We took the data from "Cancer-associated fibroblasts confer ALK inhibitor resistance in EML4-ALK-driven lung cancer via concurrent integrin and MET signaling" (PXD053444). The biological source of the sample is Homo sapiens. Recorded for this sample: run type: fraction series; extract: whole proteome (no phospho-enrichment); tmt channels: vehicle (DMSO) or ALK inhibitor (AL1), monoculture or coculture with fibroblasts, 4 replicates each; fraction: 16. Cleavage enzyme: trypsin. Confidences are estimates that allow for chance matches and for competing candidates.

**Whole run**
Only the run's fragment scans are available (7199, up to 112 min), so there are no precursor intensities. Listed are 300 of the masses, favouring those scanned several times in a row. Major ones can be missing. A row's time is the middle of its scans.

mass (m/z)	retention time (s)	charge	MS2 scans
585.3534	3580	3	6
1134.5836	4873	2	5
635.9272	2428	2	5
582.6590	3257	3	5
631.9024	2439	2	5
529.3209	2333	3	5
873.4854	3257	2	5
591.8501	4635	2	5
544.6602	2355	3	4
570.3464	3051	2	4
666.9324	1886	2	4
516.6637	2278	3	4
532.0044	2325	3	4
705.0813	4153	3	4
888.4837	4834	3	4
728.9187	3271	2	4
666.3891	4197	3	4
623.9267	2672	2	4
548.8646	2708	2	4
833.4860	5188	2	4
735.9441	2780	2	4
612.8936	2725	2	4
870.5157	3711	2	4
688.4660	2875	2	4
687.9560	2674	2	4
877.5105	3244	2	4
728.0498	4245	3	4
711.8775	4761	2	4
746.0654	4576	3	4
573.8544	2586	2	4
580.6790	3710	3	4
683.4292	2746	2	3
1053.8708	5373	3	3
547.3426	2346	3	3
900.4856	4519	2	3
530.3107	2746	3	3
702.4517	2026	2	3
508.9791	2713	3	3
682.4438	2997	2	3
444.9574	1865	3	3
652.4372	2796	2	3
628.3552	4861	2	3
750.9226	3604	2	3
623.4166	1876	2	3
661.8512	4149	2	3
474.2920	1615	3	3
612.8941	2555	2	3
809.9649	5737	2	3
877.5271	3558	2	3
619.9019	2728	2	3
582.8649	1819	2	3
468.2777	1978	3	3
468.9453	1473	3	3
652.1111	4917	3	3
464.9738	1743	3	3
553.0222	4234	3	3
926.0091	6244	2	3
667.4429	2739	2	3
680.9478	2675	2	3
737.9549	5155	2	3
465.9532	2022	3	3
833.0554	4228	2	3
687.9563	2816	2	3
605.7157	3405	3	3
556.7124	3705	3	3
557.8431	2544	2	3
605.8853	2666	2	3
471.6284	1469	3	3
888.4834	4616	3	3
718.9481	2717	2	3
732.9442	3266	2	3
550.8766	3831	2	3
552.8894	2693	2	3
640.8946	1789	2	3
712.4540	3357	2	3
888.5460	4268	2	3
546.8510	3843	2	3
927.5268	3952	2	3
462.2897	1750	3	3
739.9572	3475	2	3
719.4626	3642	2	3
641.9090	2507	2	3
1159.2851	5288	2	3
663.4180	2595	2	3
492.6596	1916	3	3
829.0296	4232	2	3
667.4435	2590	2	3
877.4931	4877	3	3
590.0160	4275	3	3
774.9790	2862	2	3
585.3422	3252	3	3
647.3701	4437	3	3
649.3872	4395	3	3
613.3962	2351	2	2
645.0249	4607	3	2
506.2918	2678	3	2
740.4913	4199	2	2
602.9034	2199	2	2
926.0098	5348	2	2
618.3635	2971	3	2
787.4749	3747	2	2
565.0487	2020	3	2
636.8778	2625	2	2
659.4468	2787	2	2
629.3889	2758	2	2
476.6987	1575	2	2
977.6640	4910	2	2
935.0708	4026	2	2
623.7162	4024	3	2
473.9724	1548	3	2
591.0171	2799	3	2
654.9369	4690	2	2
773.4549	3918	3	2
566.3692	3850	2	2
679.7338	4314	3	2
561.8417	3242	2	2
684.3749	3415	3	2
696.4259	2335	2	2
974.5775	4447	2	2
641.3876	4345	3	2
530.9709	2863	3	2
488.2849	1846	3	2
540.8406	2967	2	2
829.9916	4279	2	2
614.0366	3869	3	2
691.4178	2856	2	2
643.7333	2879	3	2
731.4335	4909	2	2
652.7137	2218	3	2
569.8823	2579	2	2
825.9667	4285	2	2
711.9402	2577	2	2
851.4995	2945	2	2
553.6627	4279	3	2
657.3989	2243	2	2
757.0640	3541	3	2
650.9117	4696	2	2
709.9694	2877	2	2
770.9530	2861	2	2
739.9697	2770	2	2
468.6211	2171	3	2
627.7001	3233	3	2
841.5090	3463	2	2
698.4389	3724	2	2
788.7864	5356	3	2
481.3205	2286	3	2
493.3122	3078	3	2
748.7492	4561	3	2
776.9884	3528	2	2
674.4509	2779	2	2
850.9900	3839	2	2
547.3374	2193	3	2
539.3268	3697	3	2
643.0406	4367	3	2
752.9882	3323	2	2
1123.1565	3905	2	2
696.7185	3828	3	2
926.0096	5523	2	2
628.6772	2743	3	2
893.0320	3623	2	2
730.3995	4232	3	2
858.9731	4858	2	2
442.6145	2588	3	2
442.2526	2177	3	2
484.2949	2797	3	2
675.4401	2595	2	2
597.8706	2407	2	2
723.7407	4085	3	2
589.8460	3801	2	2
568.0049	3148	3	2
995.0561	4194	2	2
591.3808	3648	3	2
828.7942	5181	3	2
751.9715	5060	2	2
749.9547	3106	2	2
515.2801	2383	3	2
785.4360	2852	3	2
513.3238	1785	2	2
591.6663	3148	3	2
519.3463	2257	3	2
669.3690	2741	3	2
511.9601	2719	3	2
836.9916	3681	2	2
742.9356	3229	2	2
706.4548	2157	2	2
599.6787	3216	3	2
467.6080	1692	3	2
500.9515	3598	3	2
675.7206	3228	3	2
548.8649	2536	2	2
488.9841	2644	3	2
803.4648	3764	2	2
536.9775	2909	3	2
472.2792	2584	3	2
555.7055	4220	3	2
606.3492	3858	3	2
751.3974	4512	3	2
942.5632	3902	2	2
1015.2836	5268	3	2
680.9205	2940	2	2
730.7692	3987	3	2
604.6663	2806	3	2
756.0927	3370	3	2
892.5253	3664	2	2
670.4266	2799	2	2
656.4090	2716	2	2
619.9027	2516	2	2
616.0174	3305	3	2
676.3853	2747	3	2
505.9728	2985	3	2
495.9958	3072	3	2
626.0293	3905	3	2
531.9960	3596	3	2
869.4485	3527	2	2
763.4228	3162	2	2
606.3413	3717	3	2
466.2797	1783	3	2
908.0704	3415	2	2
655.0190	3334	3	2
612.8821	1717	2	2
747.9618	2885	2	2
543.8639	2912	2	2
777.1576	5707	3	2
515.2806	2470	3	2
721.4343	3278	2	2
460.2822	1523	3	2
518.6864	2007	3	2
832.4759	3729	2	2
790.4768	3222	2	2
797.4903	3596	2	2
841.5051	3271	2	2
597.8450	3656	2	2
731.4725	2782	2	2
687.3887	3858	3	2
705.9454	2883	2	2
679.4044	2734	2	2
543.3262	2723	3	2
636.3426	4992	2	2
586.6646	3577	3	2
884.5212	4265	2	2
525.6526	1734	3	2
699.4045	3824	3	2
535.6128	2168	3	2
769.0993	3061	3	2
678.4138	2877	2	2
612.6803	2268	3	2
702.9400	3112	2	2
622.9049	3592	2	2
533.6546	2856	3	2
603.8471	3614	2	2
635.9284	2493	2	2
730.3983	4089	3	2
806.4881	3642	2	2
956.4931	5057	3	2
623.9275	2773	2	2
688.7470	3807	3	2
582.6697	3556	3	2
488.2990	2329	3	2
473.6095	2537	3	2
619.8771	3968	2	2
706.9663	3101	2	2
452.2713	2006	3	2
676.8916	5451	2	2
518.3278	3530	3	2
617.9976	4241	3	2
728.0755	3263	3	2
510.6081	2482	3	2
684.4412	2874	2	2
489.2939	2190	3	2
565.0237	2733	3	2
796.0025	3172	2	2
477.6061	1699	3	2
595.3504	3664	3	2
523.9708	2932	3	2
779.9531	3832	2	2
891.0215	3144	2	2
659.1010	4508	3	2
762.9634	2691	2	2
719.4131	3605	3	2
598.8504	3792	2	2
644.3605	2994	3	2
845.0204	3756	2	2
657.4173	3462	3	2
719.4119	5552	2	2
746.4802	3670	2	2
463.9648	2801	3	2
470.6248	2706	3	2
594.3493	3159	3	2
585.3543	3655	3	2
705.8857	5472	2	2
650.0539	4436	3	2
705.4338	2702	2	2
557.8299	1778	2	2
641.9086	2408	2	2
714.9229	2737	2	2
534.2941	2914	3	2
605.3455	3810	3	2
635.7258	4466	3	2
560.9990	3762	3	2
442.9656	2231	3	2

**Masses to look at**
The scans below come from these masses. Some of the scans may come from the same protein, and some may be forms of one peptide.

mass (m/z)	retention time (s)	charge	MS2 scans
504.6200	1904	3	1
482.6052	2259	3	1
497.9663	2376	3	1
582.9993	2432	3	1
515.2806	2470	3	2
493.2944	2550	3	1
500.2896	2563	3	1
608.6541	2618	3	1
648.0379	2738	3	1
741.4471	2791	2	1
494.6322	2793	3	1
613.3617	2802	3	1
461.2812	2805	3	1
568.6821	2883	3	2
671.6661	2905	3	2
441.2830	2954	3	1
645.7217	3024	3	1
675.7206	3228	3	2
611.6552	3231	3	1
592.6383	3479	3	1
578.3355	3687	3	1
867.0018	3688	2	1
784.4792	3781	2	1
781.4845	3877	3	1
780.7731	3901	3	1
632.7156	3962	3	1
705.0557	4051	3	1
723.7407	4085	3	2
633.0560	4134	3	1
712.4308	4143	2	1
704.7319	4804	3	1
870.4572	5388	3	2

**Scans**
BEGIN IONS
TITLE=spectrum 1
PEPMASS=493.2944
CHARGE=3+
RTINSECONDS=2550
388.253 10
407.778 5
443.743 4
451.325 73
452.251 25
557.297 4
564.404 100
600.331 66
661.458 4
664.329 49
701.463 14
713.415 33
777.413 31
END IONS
Peptide call: (+304.21)-M(+15.99)PDLHLK(+304.21) (confidence 0.99)
Peak identities:
407.778 → y4^2
451.325 → y1
452.251 → b1
564.404 → y2
600.331 → b3-64
664.329 → b3
701.463 → y3
713.415 → b4-64
777.413 → b4

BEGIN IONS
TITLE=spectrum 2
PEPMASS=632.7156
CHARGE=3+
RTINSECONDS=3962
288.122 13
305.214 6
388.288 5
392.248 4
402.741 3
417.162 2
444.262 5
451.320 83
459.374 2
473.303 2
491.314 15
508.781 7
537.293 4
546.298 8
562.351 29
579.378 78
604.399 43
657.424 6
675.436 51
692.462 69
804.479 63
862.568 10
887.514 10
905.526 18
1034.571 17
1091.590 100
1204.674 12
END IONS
Peptide call: (+304.21)-SVLAETEGILQK(+304.21) (confidence 0.99)
Peak identities:
305.214 → whole tag
392.248 → b1
417.162 → internal ETEG
451.320 → y1
473.303 → b2-18
491.314 → b2
562.351 → y2-17
579.378 → y2
604.399 → b3
657.424 → b4-18
675.436 → b4
692.462 → y3
804.479 → b5
862.568 → y5
887.514 → b6-18
905.526 → b6
1034.571 → b7
1091.590 → b8
1204.674 → b9

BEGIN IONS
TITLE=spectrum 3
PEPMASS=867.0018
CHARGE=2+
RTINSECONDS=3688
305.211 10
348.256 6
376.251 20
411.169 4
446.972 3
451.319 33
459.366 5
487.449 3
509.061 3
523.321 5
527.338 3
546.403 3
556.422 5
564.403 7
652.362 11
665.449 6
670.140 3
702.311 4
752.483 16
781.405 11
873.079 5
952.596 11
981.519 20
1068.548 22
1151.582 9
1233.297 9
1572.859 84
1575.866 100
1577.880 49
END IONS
Peptide call: (+304.21)-AFEESLSTLK(+304.21) (confidence 0.99)
Peak identities:
348.256 → a1
376.251 → b1
451.319 → y1
523.321 → b2
564.403 → y2
652.362 → b3
665.449 → y3
752.483 → y4
781.405 → b4
952.596 → y6
981.519 → b6
1068.548 → b7
1151.582 → b8-18

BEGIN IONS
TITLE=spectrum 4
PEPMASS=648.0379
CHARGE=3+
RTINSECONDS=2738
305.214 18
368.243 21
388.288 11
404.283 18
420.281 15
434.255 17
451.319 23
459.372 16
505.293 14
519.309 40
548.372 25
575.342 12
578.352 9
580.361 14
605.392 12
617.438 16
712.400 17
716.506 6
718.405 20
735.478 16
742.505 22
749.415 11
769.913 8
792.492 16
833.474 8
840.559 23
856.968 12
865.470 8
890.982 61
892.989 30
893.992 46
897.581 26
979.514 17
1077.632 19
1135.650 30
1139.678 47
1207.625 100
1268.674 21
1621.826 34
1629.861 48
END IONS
Peptide call: (+304.21)-VDAQFGGIDQRK(+304.21) (confidence 0.99)
Peak identities:
305.214 → whole tag
368.243 → y3^2
404.283 → b1
451.319 → y1
519.309 → b2
712.400 → y10^2
718.405 → b4
735.478 → y3
769.913 → y11^2
833.474 → y4-17
865.470 → b5
979.514 → b7
1077.632 → y7
1207.625 → b9

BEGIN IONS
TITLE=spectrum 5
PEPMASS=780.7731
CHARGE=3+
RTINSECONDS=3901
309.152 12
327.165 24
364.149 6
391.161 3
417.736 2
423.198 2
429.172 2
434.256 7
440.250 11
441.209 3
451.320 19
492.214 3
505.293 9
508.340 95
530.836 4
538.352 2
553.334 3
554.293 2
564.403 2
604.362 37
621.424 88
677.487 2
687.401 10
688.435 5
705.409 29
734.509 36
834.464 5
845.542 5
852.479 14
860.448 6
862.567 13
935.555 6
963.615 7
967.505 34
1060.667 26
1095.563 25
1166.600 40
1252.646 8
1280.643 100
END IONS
Peptide call: (+304.21)-EAVTFDQANPTQILGK(+304.21) (confidence 0.99)
Peak identities:
327.165 → internal PTQ
364.149 → internal TFD
391.161 → internal FDQ
429.172 → internal DQAN
434.256 → b1
440.250 → internal PTQI
441.209 → internal NPTQ
451.320 → y1
505.293 → b2
508.340 → y2
530.836 → y7^2
553.334 → internal PTQIL
604.362 → b3
621.424 → y3
687.401 → y10^2
705.409 → b4
734.509 → y4
834.464 → b5-18
845.542 → y5-17
852.479 → b5
862.567 → y5
963.615 → y6
967.505 → b6
1060.667 → y7
1095.563 → b7
1166.600 → b8
1252.646 → a9
1280.643 → b9

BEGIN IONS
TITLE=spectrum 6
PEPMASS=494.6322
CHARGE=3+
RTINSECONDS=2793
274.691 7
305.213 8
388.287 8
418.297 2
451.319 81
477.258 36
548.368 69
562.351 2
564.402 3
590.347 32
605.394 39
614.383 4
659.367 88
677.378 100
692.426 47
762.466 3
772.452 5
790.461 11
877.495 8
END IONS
Peptide call: (+304.21)-GDISISGPK(+304.21) (confidence 0.99)
Peak identities:
274.691 → y2^2
305.213 → whole tag
451.319 → y1
477.258 → b2
548.368 → y2
562.351 → a3
590.347 → b3
605.394 → y3
659.367 → b4-18
677.378 → b4
692.426 → y4
762.466 → a5
772.452 → b5-18
790.461 → b5
877.495 → b6

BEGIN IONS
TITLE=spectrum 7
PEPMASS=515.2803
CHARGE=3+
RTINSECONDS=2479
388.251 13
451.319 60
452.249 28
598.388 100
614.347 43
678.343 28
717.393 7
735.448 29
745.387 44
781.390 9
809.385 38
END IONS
Peptide call: (+304.21)-M(+15.99)PEMHFK(+304.21) (confidence 0.99)
Peak identities:
451.319 → y1
452.249 → b1
598.388 → y2
614.347 → b3-64
678.343 → b3
735.448 → y3
745.387 → b4-64
781.390 → a4
809.385 → b4

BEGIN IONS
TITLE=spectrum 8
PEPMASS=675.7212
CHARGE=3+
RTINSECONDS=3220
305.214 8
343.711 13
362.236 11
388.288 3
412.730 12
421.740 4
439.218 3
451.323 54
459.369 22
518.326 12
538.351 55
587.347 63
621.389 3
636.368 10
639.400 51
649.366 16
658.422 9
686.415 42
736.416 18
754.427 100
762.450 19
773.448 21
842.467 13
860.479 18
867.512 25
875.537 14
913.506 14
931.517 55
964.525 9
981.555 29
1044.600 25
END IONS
Peptide call: (+304.21)-GPQVSSALNLDTSK(+304.21) (confidence 0.99)
Peak identities:
305.214 → whole tag
362.236 → b1
451.323 → y1
538.351 → y2
587.347 → b3
621.389 → y3-18
639.400 → y3
658.422 → a4
686.415 → b4
736.416 → y4-18
754.427 → y4
773.448 → b5
842.467 → b6-18
860.479 → b6
867.512 → y5
913.506 → b7-18
931.517 → b7
964.525 → y6-17
981.555 → y6
1044.600 → b8

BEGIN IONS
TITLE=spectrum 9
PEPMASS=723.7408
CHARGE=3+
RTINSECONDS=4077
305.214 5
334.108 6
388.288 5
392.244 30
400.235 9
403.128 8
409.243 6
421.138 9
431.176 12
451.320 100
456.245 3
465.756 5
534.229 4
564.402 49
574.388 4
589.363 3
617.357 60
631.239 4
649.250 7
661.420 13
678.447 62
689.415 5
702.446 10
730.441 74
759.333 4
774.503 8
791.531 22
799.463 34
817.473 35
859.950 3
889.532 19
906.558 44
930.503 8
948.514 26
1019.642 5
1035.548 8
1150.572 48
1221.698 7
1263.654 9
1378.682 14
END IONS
Peptide call: (+304.21)-SPQISMSDIDLNLK(+304.21) (confidence 0.99)
Peak identities:
305.214 → whole tag
334.108 → internal MSD
392.244 → b1
421.138 → internal SMSD
431.176 → internal SDID
451.320 → y1
456.245 → internal IDLN
564.402 → y2
589.363 → a3
617.357 → b3
661.420 → y3-17
678.447 → y3
702.446 → a4
730.441 → b4
774.503 → y4-17
791.531 → y4
799.463 → b5-18
817.473 → b5
889.532 → y5-17
906.558 → y5
930.503 → b6-18
948.514 → b6
1019.642 → y6
1035.548 → b7
1150.572 → b8
1221.698 → y8
1263.654 → b9
1378.682 → b10

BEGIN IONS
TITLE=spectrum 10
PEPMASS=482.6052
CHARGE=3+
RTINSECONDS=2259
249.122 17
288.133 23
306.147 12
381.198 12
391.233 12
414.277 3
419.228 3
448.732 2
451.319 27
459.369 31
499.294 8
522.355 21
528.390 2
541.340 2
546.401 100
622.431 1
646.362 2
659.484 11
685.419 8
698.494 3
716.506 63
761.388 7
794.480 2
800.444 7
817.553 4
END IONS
Peptide call: (+304.21)-HGFDYAK(+304.21) (confidence 0.99)
Peak identities:
381.198 → b4^2
414.277 → a1
451.319 → y1
499.294 → b2
522.355 → y2
646.362 → b3
685.419 → y3
761.388 → b4
800.444 → y4

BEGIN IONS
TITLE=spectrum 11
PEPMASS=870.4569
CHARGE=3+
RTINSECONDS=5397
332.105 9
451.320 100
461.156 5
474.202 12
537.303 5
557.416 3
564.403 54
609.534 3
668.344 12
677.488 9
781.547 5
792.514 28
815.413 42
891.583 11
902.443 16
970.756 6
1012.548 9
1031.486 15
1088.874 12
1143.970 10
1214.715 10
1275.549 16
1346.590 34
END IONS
Peptide call: (+304.21)-TMMFSEDEALC(+57.02)VVDLLK(+304.21) (confidence 0.99)
Peak identities:
451.320 → y1
474.202 → internal EALC(+57.02)
537.303 → b2
564.403 → y2
668.344 → b3
677.488 → y3
792.514 → y4
815.413 → b4
891.583 → y5
902.443 → b5
1031.486 → b6
1275.549 → b8
1346.590 → b9

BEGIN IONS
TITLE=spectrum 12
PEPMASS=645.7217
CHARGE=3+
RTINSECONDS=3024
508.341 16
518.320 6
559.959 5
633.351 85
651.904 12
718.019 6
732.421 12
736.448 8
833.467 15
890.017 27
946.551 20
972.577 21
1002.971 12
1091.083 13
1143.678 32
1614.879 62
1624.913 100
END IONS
Peptide call: (+304.21)-GGVDVTLPRVEGK(+304.21) (confidence 0.99)
Peak identities:
508.341 → y2
518.320 → b3
633.351 → b4
651.904 → y9^2
732.421 → b5
736.448 → y4
833.467 → b6
946.551 → b7
972.577 → y6-17

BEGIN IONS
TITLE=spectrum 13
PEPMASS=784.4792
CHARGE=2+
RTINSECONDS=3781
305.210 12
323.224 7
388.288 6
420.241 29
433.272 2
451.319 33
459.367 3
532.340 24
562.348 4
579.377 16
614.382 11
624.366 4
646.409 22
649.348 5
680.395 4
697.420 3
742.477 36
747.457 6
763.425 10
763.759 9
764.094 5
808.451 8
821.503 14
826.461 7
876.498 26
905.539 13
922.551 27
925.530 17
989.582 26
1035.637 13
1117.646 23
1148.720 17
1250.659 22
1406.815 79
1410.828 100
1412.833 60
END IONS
Peptide call: (+304.21)-DLLTELQK(+304.21) (confidence 0.99)
Peak identities:
420.241 → b1
451.319 → y1
562.348 → y2-17
579.377 → y2
646.409 → b3
747.457 → b4
821.503 → y4
876.498 → b5
922.551 → y5
989.582 → b6
1035.637 → y6
1117.646 → b7
1148.720 → y7

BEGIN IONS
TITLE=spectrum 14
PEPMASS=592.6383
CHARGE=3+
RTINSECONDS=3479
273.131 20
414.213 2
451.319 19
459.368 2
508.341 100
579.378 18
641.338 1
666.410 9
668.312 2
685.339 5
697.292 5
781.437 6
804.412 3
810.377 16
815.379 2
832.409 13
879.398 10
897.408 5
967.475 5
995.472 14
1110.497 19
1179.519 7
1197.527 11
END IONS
Peptide call: NWIRDFYDSAGK(+304.21) (confidence 0.99)
Peak identities:
273.131 → a2
414.213 → b3
451.319 → y1
508.341 → y2
579.378 → y3
666.410 → y4
668.312 → b5-17
685.339 → b5
781.437 → y5
804.412 → a6
815.379 → b6-17
832.409 → b6
967.475 → a7
995.472 → b7
1110.497 → b8
1179.519 → b9-18
1197.527 → b9

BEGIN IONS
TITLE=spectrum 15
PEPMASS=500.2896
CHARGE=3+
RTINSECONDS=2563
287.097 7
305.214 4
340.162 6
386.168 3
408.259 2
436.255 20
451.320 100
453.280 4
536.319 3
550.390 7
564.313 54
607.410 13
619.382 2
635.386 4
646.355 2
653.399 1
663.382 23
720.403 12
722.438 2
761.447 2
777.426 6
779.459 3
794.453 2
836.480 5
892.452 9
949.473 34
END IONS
Peptide call: (+304.21)-MQVGGDGVK(+304.21) (confidence 0.99)
Peak identities:
287.097 → internal GGDG
305.214 → whole tag
408.259 → a1
436.255 → b1
451.320 → y1
536.319 → a2
550.390 → y2
564.313 → b2
607.410 → y3
635.386 → a3
646.355 → b3-17
663.382 → b3
720.403 → b4
722.438 → y4
761.447 → y5-18
777.426 → b5
779.459 → y5
836.480 → y6
892.452 → b6
949.473 → b7

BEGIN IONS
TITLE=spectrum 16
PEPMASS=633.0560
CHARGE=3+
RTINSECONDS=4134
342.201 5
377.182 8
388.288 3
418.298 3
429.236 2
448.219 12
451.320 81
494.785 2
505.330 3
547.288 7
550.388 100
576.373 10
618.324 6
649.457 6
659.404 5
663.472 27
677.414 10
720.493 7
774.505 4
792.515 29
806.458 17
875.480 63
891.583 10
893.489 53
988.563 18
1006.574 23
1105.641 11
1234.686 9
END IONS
Peptide call: (+304.21)-LSATESIVEIVK(+304.21) (confidence 0.99)
Peak identities:
342.201 → internal IVE
418.298 → b1
429.236 → internal ESIV
451.320 → y1
505.330 → b2
550.388 → y2
576.373 → b3
659.404 → b4-18
663.472 → y3
677.414 → b4
774.505 → y4-18
792.515 → y4
806.458 → b5
875.480 → b6-18
891.583 → y5
893.489 → b6
988.563 → b7-18
1006.574 → b7
1105.641 → b8
1234.686 → b9

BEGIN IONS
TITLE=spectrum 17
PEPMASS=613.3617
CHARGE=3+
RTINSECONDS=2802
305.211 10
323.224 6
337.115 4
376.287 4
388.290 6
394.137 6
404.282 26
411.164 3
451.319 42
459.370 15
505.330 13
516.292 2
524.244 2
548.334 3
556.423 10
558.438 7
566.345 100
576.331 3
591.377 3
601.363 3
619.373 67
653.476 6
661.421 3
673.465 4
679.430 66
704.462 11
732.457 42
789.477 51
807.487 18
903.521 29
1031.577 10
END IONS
Peptide call: (+304.21)-VTNIGNQQIDK(+304.21) (confidence 0.99)
Peak identities:
376.287 → a1
404.282 → b1
451.319 → y1
505.330 → b2
516.292 → y6-18^2
548.334 → y2-18
566.345 → y2
591.377 → a3
601.363 → b3-18
619.373 → b3
661.421 → y3-18
679.430 → y3
704.462 → a4
732.457 → b4
789.477 → b5
807.487 → y4
903.521 → b6
1031.577 → b7

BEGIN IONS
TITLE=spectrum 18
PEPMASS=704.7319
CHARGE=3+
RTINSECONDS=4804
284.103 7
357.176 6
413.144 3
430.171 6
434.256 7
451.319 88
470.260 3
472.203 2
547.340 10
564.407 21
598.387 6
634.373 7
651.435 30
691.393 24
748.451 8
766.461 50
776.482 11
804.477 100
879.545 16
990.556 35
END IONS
Peptide call: (+304.21)-EISGLWNELDSLK(+304.21) (confidence 0.99)
Peak identities:
357.176 → internal NEL
430.171 → internal WNE
434.256 → b1
451.319 → y1
472.203 → internal NELD
547.340 → b2
564.407 → y2
634.373 → b3
651.435 → y3
691.393 → b4
748.451 → y4-18
766.461 → y4
776.482 → a5
804.477 → b5
879.545 → y5
990.556 → b6

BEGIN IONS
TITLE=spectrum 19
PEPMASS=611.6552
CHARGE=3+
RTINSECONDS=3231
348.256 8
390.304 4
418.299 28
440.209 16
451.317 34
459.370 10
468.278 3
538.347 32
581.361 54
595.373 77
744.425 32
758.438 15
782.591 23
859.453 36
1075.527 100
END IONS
Peptide call: (+304.21)-LYYDTDYGSK(+304.21) (confidence 0.99)
Peak identities:
390.304 → a1
418.299 → b1
451.317 → y1
538.347 → y2
581.361 → b2
595.373 → y3
744.425 → b3
758.438 → y4
859.453 → b4
1075.527 → b6

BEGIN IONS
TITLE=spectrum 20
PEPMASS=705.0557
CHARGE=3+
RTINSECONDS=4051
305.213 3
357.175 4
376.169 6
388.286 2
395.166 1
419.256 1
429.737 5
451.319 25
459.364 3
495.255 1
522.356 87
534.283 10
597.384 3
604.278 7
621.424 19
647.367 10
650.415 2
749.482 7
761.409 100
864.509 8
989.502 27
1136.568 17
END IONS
Peptide call: (+304.21)-NDLNPMFLDQVAK(+304.21) (confidence 0.99)
Peak identities:
305.213 → whole tag
357.175 → internal LDQ
376.169 → internal PMF
419.256 → b1
451.319 → y1
522.356 → y2
534.283 → b2
604.278 → internal PMFLD
621.424 → y3
647.367 → b3
749.482 → y4
761.409 → b4
864.509 → y5
989.502 → b6
1136.568 → b7

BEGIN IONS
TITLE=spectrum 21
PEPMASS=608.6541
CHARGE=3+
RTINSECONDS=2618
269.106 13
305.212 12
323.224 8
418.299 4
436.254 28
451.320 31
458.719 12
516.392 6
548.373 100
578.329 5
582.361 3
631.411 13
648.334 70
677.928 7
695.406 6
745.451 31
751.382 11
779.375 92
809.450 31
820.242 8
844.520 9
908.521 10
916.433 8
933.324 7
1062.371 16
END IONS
Peptide call: (+304.21)-MPDMHVNM(+15.99)PK(+304.21) (confidence 0.99)
Peak identities:
269.106 → internal MH
305.212 → whole tag
436.254 → b1
451.320 → y1
458.719 → b5^2
548.373 → y2
631.411 → y3-64
648.334 → b3
695.406 → y3
745.451 → y4-64
751.382 → a4
779.375 → b4
809.450 → y4
844.520 → y5-64
908.521 → y5
916.433 → b5

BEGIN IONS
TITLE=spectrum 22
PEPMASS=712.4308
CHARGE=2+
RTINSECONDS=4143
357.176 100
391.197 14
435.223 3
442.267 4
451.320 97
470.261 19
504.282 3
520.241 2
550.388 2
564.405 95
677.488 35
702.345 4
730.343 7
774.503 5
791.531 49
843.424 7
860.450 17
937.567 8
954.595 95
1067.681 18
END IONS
Peptide call: DQLIYNLLK(+304.21) (confidence 0.99)
Peak identities:
357.176 → b3
391.197 → internal IYN
442.267 → a4
451.320 → y1
470.261 → b4
504.282 → internal LIYN
564.405 → y2
677.488 → y3
730.343 → b6-17
774.503 → y4-17
791.531 → y4
843.424 → b7-17
860.450 → b7
937.567 → y5-17
954.595 → y5
1067.681 → y6

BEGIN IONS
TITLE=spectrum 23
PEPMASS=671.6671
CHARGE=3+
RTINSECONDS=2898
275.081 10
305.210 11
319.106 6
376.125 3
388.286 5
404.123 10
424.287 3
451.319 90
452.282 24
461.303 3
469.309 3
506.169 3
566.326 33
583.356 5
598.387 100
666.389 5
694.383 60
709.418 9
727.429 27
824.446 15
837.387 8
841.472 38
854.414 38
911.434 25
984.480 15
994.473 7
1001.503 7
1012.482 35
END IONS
Peptide call: (+304.21)-FNQC(+57.02)GTC(+57.02)NEFK(+304.21) (confidence 0.99)
Peak identities:
275.081 → internal C(+57.02)N
319.106 → internal C(+57.02)GT
376.125 → internal TC(+57.02)N
404.123 → internal C(+57.02)NE
424.287 → a1
451.319 → y1
452.282 → b1
566.326 → b2
598.387 → y2
666.389 → a3
694.383 → b3
709.418 → y3-18
727.429 → y3
824.446 → y4-17
837.387 → b4-17
841.472 → y4
854.414 → b4
911.434 → b5
984.480 → y5-17
994.473 → b6-18
1001.503 → y5
1012.482 → b6

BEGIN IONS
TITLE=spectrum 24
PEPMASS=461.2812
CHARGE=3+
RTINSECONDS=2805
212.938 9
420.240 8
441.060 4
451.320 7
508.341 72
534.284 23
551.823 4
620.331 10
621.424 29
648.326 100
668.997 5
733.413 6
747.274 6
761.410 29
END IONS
Peptide call: (+304.21)-DNNLLGK(+304.21) (confidence 0.99)
Peak identities:
420.240 → b1
451.320 → y1
508.341 → y2
534.284 → b2
620.331 → a3
621.424 → y3
648.326 → b3
733.413 → a4
761.410 → b4

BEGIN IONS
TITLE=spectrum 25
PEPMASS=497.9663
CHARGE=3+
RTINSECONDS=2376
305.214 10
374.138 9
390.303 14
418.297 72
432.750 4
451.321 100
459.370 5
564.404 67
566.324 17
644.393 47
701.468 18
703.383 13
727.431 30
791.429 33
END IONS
Peptide call: (+304.21)-IPEM(+15.99)HLK(+304.21) (confidence 0.99)
Peak identities:
305.214 → whole tag
374.138 → internal PEM(+15.99)
390.303 → a1
418.297 → b1
451.321 → y1
564.404 → y2
644.393 → b3
701.468 → y3
727.431 → b4-64
791.429 → b4

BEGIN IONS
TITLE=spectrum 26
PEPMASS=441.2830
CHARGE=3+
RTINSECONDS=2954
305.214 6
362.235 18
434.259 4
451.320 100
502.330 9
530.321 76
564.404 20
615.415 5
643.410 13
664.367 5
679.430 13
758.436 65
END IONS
Peptide call: (+304.21)-GPALDIK(+304.21) (confidence 0.99)
Peak identities:
305.214 → whole tag
362.235 → b1
451.320 → y1
502.330 → a3
530.321 → b3
564.404 → y2
615.415 → a4
643.410 → b4
679.430 → y3
758.436 → b5

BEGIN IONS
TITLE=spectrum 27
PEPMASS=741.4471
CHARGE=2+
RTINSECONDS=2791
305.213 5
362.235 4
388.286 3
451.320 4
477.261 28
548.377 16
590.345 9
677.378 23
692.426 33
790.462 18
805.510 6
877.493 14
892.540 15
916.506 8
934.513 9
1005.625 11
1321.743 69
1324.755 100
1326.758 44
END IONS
Same neutral mass as scan 6, in a different charge state and at about the same time. Recurring here: scan 6's b2, b3, b4, b5, b6, y1, y2 and y4.
Peptide call: (+304.21)-GDISISGPK(+304.21) (confidence 0.99)
Peak identities:
305.213 → whole tag
362.235 → b1
451.320 → y1
477.261 → b2
548.377 → y2
590.345 → b3
677.378 → b4
692.426 → y4
790.462 → b5
805.510 → y5
877.493 → b6
892.540 → y6
916.506 → b7-18
934.513 → b7
1005.625 → y7

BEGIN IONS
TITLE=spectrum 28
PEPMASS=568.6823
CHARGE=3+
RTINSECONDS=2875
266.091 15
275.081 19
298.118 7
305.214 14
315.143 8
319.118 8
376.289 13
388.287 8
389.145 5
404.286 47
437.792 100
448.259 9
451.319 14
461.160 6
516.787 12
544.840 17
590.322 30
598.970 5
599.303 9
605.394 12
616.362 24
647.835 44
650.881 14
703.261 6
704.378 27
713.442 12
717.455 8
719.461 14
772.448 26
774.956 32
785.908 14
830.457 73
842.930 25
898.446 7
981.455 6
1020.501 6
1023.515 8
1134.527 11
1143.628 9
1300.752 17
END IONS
Peptide call: (+304.21)-VPDVDIRGPK(+304.21) (confidence 0.98)
Peak identities:
305.214 → whole tag
376.289 → a1
404.286 → b1
437.792 → y5^2
451.319 → y1
544.840 → y7^2
605.394 → y3
616.362 → b3
650.881 → y9^2
830.457 → b5
1300.752 → y9

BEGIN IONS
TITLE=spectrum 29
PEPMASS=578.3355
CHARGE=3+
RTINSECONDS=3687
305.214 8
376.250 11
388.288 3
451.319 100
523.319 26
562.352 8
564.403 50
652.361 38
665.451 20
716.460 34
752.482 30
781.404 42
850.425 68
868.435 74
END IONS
The same neutral mass as scan 3, at another charge and at about the same time. Recurring here: scan 3's b1, b2, b3, b4, y1, y2, y3 and y4.
Peptide call: (+304.21)-AFEESLSTLK(+304.21) (confidence 0.99)
Peak identities:
305.214 → whole tag
376.250 → b1
451.319 → y1
523.319 → b2
564.403 → y2
652.361 → b3
665.451 → y3
752.482 → y4
781.404 → b4
850.425 → b5-18
868.435 → b5

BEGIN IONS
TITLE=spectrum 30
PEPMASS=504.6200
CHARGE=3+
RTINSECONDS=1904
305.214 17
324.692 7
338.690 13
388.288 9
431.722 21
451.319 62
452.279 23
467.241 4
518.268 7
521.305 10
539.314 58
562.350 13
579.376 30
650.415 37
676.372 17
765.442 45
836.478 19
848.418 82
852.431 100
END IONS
Peptide call: (+304.21)-FSHADAQK(+304.21) (confidence 0.99)
Peak identities:
305.214 → whole tag
338.690 → b3^2
431.722 → b5^2
451.319 → y1
452.279 → b1
467.241 → b6^2
521.305 → b2-18
539.314 → b2
562.350 → y2-17
579.376 → y2
650.415 → y3
676.372 → b3
765.442 → y4
836.478 → y5

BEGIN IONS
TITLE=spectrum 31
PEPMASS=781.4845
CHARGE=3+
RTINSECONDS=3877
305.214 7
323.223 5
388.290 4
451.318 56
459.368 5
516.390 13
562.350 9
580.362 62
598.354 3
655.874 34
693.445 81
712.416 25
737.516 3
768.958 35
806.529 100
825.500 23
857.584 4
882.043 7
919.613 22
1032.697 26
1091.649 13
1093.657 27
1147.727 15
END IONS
Peptide call: (+304.21)-K(+304.21)LTEDDLILLEK(+304.21) (confidence 0.99)
Peak identities:
305.214 → whole tag
451.318 → y1
562.350 → y2-18
580.362 → y2
655.874 → b6^2
693.445 → y3
712.416 → b7^2
737.516 → b1
768.958 → b8^2
806.529 → y4
825.500 → b9^2
882.043 → b10^2
919.613 → y5
1032.697 → y6
1147.727 → y7

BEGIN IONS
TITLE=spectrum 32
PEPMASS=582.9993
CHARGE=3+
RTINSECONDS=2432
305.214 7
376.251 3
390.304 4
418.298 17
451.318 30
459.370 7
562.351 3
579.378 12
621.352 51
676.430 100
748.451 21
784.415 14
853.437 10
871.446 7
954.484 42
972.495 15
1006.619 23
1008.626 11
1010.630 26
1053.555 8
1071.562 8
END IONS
Peptide call: (+304.21)-TTNYSTVPQK(+304.21) (confidence 0.99)
Peak identities:
305.214 → whole tag
451.318 → y1
562.351 → y2-17
579.378 → y2
621.352 → b3
676.430 → y3
784.415 → b4
853.437 → b5-18
871.446 → b5
954.484 → b6-18
972.495 → b6
1053.555 → b7-18
1071.562 → b7

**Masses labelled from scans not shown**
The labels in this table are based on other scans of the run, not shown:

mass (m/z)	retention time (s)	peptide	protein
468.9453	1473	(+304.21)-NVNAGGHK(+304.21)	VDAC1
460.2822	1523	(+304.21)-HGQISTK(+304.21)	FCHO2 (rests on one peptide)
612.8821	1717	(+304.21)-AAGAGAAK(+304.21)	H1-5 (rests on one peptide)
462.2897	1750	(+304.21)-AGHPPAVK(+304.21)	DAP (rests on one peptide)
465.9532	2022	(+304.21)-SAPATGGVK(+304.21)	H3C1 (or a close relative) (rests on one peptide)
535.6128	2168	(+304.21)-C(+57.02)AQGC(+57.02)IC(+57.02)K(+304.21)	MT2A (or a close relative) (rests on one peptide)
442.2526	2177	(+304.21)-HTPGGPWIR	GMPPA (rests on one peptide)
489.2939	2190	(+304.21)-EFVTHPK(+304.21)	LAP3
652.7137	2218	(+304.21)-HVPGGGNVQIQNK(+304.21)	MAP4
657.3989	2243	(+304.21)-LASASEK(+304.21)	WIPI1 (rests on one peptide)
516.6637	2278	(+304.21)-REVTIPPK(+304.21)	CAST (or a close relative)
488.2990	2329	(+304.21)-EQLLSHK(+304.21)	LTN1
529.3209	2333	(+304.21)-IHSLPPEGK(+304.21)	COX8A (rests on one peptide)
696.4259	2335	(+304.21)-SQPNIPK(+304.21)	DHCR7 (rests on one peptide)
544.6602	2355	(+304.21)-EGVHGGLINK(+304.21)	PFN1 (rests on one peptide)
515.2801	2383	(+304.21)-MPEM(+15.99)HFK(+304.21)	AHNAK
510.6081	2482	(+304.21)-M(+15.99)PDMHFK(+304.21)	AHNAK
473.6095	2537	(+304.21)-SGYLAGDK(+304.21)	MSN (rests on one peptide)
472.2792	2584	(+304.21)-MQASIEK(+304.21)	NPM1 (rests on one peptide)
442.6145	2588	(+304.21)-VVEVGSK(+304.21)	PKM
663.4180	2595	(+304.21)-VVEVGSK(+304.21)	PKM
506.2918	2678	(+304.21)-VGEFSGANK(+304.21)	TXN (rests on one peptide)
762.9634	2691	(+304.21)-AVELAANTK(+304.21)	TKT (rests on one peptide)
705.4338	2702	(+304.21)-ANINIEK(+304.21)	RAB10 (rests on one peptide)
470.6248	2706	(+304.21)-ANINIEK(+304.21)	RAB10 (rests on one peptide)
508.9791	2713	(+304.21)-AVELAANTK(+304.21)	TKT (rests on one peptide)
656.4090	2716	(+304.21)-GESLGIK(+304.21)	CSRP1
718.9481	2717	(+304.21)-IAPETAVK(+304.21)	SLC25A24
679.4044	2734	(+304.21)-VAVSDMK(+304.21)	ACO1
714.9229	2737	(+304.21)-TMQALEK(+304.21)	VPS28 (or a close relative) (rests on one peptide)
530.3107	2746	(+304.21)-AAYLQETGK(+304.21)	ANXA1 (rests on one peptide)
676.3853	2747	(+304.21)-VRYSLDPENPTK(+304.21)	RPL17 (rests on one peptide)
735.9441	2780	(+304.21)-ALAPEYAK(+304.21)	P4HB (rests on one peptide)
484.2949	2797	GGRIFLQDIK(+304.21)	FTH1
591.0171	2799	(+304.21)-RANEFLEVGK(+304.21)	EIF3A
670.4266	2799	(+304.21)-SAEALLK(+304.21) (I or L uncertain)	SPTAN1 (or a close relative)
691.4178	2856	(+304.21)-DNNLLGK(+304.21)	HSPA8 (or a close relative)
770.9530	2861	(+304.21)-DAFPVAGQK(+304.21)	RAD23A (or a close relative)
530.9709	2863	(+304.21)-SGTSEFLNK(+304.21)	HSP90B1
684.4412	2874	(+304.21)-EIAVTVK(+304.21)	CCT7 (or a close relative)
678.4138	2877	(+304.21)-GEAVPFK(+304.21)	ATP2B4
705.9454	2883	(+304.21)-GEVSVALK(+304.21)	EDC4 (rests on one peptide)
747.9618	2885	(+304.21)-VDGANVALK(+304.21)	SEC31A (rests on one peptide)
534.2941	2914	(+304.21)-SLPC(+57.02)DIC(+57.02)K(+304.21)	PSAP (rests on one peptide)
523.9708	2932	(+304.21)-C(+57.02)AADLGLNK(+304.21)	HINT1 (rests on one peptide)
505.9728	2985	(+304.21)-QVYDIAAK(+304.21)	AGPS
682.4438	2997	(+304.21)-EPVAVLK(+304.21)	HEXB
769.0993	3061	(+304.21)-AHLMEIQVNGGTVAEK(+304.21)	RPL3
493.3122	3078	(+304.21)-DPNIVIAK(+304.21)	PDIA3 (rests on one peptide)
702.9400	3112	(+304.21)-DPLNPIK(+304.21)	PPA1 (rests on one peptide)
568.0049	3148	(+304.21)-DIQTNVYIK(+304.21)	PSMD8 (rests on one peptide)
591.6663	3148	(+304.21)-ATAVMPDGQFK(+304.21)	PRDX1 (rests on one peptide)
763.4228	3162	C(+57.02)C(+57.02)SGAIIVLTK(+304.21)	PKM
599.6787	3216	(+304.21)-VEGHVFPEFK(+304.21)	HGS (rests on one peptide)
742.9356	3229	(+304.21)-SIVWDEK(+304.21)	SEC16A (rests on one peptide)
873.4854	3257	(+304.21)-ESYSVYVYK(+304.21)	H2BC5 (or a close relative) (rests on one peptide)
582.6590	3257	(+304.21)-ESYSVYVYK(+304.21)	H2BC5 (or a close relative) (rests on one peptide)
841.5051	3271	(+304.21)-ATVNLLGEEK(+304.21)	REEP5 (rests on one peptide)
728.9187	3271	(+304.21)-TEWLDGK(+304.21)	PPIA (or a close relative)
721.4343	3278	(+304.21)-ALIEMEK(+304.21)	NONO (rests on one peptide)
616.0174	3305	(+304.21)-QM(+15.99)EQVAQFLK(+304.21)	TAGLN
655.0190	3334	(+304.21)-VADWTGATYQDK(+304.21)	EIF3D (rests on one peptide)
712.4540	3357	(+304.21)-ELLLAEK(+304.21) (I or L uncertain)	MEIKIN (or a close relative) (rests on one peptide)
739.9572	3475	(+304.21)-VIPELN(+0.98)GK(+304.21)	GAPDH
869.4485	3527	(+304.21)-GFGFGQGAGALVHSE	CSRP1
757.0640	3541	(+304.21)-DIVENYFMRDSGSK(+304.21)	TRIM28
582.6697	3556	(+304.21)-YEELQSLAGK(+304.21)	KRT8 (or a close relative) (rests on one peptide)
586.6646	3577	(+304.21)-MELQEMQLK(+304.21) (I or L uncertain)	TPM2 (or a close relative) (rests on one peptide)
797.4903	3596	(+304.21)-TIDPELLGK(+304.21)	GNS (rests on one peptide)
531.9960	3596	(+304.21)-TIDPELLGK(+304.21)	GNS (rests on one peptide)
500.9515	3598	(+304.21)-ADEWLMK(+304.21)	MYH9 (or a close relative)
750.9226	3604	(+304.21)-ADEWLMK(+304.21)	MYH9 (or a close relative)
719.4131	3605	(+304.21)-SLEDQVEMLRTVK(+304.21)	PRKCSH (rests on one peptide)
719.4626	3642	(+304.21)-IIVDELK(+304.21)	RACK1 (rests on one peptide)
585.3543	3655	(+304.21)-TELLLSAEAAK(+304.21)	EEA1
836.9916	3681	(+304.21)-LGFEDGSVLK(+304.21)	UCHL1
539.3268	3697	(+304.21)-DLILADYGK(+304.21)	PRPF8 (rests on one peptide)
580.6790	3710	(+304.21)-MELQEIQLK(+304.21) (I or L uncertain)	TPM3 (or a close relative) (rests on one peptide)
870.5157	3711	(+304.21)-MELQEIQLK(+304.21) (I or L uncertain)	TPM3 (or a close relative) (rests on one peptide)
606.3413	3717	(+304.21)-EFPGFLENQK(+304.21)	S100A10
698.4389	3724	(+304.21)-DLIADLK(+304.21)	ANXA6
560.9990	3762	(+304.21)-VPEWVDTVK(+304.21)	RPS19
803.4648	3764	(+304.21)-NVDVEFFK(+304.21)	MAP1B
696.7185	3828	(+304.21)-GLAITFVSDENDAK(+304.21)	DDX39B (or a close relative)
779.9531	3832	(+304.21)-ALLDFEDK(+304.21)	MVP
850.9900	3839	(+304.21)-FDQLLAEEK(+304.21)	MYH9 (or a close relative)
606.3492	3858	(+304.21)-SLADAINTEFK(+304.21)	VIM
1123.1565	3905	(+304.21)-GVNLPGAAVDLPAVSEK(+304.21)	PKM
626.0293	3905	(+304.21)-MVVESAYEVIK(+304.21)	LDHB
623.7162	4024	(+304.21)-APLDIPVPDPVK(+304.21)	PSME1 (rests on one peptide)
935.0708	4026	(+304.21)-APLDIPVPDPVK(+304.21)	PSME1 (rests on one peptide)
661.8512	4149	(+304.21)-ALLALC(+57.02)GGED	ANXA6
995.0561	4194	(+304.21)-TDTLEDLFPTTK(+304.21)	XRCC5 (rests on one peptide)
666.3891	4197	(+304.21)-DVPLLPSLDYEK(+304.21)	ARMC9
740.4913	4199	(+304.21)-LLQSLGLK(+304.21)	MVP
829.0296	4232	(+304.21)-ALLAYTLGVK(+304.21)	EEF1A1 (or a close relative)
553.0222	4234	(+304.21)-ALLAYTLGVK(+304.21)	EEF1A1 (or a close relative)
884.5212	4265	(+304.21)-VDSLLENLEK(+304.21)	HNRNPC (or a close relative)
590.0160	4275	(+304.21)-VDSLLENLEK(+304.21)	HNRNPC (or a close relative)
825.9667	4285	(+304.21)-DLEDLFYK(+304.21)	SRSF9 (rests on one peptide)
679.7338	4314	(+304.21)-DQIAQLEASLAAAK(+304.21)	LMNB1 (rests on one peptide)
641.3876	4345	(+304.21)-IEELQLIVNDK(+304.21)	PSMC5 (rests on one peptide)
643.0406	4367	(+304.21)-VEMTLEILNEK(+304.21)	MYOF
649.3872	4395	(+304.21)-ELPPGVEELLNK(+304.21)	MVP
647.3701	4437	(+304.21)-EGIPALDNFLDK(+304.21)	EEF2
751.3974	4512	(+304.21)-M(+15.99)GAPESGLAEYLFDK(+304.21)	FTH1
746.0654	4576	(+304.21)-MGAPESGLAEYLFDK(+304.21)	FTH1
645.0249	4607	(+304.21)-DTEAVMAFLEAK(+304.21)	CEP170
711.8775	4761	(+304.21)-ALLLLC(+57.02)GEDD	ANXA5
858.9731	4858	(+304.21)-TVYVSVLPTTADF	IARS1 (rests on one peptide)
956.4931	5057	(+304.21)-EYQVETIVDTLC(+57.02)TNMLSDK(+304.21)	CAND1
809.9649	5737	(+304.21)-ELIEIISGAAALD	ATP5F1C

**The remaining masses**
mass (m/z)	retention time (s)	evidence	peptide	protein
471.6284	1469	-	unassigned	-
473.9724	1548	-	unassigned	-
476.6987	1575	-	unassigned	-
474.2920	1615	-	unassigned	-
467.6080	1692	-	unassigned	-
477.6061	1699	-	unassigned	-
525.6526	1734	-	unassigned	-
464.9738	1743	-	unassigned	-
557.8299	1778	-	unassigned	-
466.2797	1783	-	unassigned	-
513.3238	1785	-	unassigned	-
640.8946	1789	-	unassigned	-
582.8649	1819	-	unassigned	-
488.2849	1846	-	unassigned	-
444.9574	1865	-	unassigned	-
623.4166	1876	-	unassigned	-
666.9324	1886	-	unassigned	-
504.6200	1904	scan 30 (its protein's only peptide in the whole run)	(+304.21)-FSHADAQK(+304.21)	ZNF638 (rests on one peptide)
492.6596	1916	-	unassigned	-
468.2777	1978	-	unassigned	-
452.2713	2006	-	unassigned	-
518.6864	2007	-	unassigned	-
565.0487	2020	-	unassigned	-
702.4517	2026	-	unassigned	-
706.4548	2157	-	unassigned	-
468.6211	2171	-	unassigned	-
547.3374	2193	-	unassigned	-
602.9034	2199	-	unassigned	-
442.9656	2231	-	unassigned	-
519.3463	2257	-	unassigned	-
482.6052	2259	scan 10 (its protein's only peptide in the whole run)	(+304.21)-HGFDYAK(+304.21)	SULF1 (rests on one peptide)
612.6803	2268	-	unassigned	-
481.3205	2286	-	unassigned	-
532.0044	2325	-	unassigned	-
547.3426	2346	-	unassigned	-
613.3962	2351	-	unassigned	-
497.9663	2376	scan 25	(+304.21)-IPEM(+15.99)HLK(+304.21)	AHNAK
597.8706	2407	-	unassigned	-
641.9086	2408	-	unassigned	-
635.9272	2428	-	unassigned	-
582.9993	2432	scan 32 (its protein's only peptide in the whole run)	(+304.21)-TTNYSTVPQK(+304.21)	ZC3H14 (rests on one peptide)
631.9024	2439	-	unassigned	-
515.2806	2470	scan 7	(+304.21)-M(+15.99)PEMHFK(+304.21)	AHNAK
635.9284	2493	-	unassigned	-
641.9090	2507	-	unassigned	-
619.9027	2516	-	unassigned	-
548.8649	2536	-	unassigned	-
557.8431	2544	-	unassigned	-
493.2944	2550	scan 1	(+304.21)-M(+15.99)PDLHLK(+304.21)	AHNAK
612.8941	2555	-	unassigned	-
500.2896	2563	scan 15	(+304.21)-MQVGGDGVK(+304.21)	AHNAK
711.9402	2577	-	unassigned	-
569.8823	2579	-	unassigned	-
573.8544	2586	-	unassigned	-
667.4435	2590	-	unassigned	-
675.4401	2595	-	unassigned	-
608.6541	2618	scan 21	(+304.21)-MPDMHVNM(+15.99)PK(+304.21)	AHNAK
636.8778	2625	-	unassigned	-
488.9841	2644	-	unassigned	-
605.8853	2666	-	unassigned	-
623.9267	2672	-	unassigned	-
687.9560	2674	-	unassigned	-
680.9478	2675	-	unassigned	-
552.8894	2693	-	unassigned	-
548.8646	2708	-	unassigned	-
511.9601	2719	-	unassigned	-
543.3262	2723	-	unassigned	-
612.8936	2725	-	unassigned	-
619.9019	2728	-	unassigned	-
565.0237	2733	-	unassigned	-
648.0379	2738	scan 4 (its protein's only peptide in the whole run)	(+304.21)-VDAQFGGIDQRK(+304.21)	YARS1 (rests on one peptide)
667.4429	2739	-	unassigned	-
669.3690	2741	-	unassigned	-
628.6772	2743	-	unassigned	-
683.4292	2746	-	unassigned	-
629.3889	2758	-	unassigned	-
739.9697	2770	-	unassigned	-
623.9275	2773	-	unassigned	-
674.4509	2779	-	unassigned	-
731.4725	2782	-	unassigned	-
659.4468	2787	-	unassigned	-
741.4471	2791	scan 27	(+304.21)-GDISISGPK(+304.21)	AHNAK
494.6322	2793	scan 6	(+304.21)-GDISISGPK(+304.21)	AHNAK
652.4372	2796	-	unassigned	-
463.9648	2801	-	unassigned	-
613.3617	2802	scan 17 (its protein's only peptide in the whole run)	(+304.21)-VTNIGNQQIDK(+304.21)	SCYL2 (rests on one peptide)
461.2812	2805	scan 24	(+304.21)-DNNLLGK(+304.21)	HSPA8 (or a close relative)
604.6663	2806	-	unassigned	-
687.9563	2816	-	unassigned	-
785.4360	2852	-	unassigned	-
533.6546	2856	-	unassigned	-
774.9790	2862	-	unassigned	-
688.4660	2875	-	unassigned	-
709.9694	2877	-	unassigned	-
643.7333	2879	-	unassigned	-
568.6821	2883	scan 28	(+304.21)-VPDVDIRGPK(+304.21)	AHNAK
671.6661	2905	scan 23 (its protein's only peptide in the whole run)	(+304.21)-FNQC(+57.02)GTC(+57.02)NEFK(+304.21)	CTSZ (rests on one peptide)
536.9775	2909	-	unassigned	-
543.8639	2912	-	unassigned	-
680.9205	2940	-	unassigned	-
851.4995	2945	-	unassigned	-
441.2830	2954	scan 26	(+304.21)-GPALDIK(+304.21)	AHNAK
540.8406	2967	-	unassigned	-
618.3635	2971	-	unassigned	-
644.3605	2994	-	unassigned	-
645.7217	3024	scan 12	(+304.21)-GGVDVTLPRVEGK(+304.21)	AHNAK
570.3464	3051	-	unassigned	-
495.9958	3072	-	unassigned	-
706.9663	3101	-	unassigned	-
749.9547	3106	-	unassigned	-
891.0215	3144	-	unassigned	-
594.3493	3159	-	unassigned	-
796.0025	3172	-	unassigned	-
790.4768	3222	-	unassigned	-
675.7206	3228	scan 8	(+304.21)-GPQVSSALNLDTSK(+304.21)	AHNAK
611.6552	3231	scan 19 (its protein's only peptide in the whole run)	(+304.21)-LYYDTDYGSK(+304.21)	UTP3 (rests on one peptide)
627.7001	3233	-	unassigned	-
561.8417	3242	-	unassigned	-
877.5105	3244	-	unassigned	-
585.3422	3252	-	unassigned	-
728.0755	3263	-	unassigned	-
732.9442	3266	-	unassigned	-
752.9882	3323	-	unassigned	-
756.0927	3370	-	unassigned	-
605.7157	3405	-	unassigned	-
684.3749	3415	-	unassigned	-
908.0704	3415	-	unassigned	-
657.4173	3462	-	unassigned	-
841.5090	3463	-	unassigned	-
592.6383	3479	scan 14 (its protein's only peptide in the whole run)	NWIRDFYDSAGK(+304.21)	PRCP (rests on one peptide)
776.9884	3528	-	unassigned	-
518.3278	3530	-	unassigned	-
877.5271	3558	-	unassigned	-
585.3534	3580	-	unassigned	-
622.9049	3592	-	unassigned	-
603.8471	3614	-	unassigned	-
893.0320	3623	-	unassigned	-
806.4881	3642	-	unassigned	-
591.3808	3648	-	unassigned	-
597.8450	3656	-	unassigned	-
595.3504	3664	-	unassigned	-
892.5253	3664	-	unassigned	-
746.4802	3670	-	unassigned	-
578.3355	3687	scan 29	(+304.21)-AFEESLSTLK(+304.21)	ECE1
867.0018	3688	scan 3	(+304.21)-AFEESLSTLK(+304.21)	ECE1
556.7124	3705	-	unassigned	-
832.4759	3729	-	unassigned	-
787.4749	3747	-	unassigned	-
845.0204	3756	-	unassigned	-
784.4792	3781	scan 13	(+304.21)-DLLTELQK(+304.21)	KTN1
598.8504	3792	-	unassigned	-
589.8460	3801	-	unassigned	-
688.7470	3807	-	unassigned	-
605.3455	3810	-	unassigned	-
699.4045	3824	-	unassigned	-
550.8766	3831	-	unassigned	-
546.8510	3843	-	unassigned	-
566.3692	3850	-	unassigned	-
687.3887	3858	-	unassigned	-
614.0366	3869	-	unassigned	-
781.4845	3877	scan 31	(+304.21)-K(+304.21)LTEDDLILLEK(+304.21)	PLAA
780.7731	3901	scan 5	(+304.21)-EAVTFDQANPTQILGK(+304.21)	PLAA
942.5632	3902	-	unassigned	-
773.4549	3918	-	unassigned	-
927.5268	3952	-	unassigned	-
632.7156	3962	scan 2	(+304.21)-SVLAETEGILQK(+304.21)	KTN1
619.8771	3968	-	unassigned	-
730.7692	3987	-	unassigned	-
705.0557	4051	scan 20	(+304.21)-NDLNPMFLDQVAK(+304.21)	PLAA
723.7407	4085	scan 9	(+304.21)-SPQISMSDIDLNLK(+304.21)	AHNAK
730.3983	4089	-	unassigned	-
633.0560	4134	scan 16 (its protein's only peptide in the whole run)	(+304.21)-LSATESIVEIVK(+304.21)	EIF4G3 (rests on one peptide)
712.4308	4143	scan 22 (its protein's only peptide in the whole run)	DQLIYNLLK(+304.21)	LDHA (rests on one peptide)
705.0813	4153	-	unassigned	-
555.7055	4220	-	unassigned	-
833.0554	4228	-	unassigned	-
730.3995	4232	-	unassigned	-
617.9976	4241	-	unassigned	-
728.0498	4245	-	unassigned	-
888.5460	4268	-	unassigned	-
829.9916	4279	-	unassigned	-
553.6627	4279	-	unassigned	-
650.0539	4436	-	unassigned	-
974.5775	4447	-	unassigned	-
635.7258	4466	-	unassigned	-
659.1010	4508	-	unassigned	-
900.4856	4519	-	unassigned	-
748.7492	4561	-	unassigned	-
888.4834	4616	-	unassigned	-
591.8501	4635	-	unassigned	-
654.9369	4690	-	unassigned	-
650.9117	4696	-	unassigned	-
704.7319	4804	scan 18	(+304.21)-EISGLWNELDSLK(+304.21)	KTN1
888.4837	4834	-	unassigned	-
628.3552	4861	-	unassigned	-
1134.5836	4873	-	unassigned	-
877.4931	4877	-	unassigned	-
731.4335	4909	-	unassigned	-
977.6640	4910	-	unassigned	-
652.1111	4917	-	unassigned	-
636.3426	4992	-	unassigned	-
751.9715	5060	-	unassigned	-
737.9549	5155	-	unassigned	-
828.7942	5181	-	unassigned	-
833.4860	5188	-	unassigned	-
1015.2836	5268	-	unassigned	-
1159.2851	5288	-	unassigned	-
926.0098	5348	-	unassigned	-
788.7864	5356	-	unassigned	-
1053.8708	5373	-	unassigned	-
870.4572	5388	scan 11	(+304.21)-TMMFSEDEALC(+57.02)VVDLLK(+304.21)	KTN1
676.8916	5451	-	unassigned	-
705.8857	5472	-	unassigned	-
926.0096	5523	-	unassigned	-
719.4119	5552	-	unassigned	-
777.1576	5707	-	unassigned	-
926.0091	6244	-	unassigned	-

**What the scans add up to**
- Scans 1, 6, 7, 8, 9, 12, 15, 21, 25, 26, 27 and 28: 11 peptides of Neuroblast differentiation-associated protein AHNAK (AHNAK, Q09666). These scans cover residues 585-597, 655-663, 1098-1107, 1185-1191, 3250-3256, 3283-3292, 3735-3741, 4119-4125, 4516-4529, 5338-5346 and 5599-5612 of its 5890 residues.
- Scans 2, 11, 13 and 18: 4 peptides of Kinectin (KTN1, Q86UP2). These scans cover residues 293-309, 1007-1019, 1141-1152 and 1232-1239 of its 1357 residues.
- Scans 5, 20 and 31: 3 peptides of Phospholipase A-2-activating protein (PLAA, Q9Y263). These scans cover residues 437-449, 539-554 and 567-578 of its 795 residues.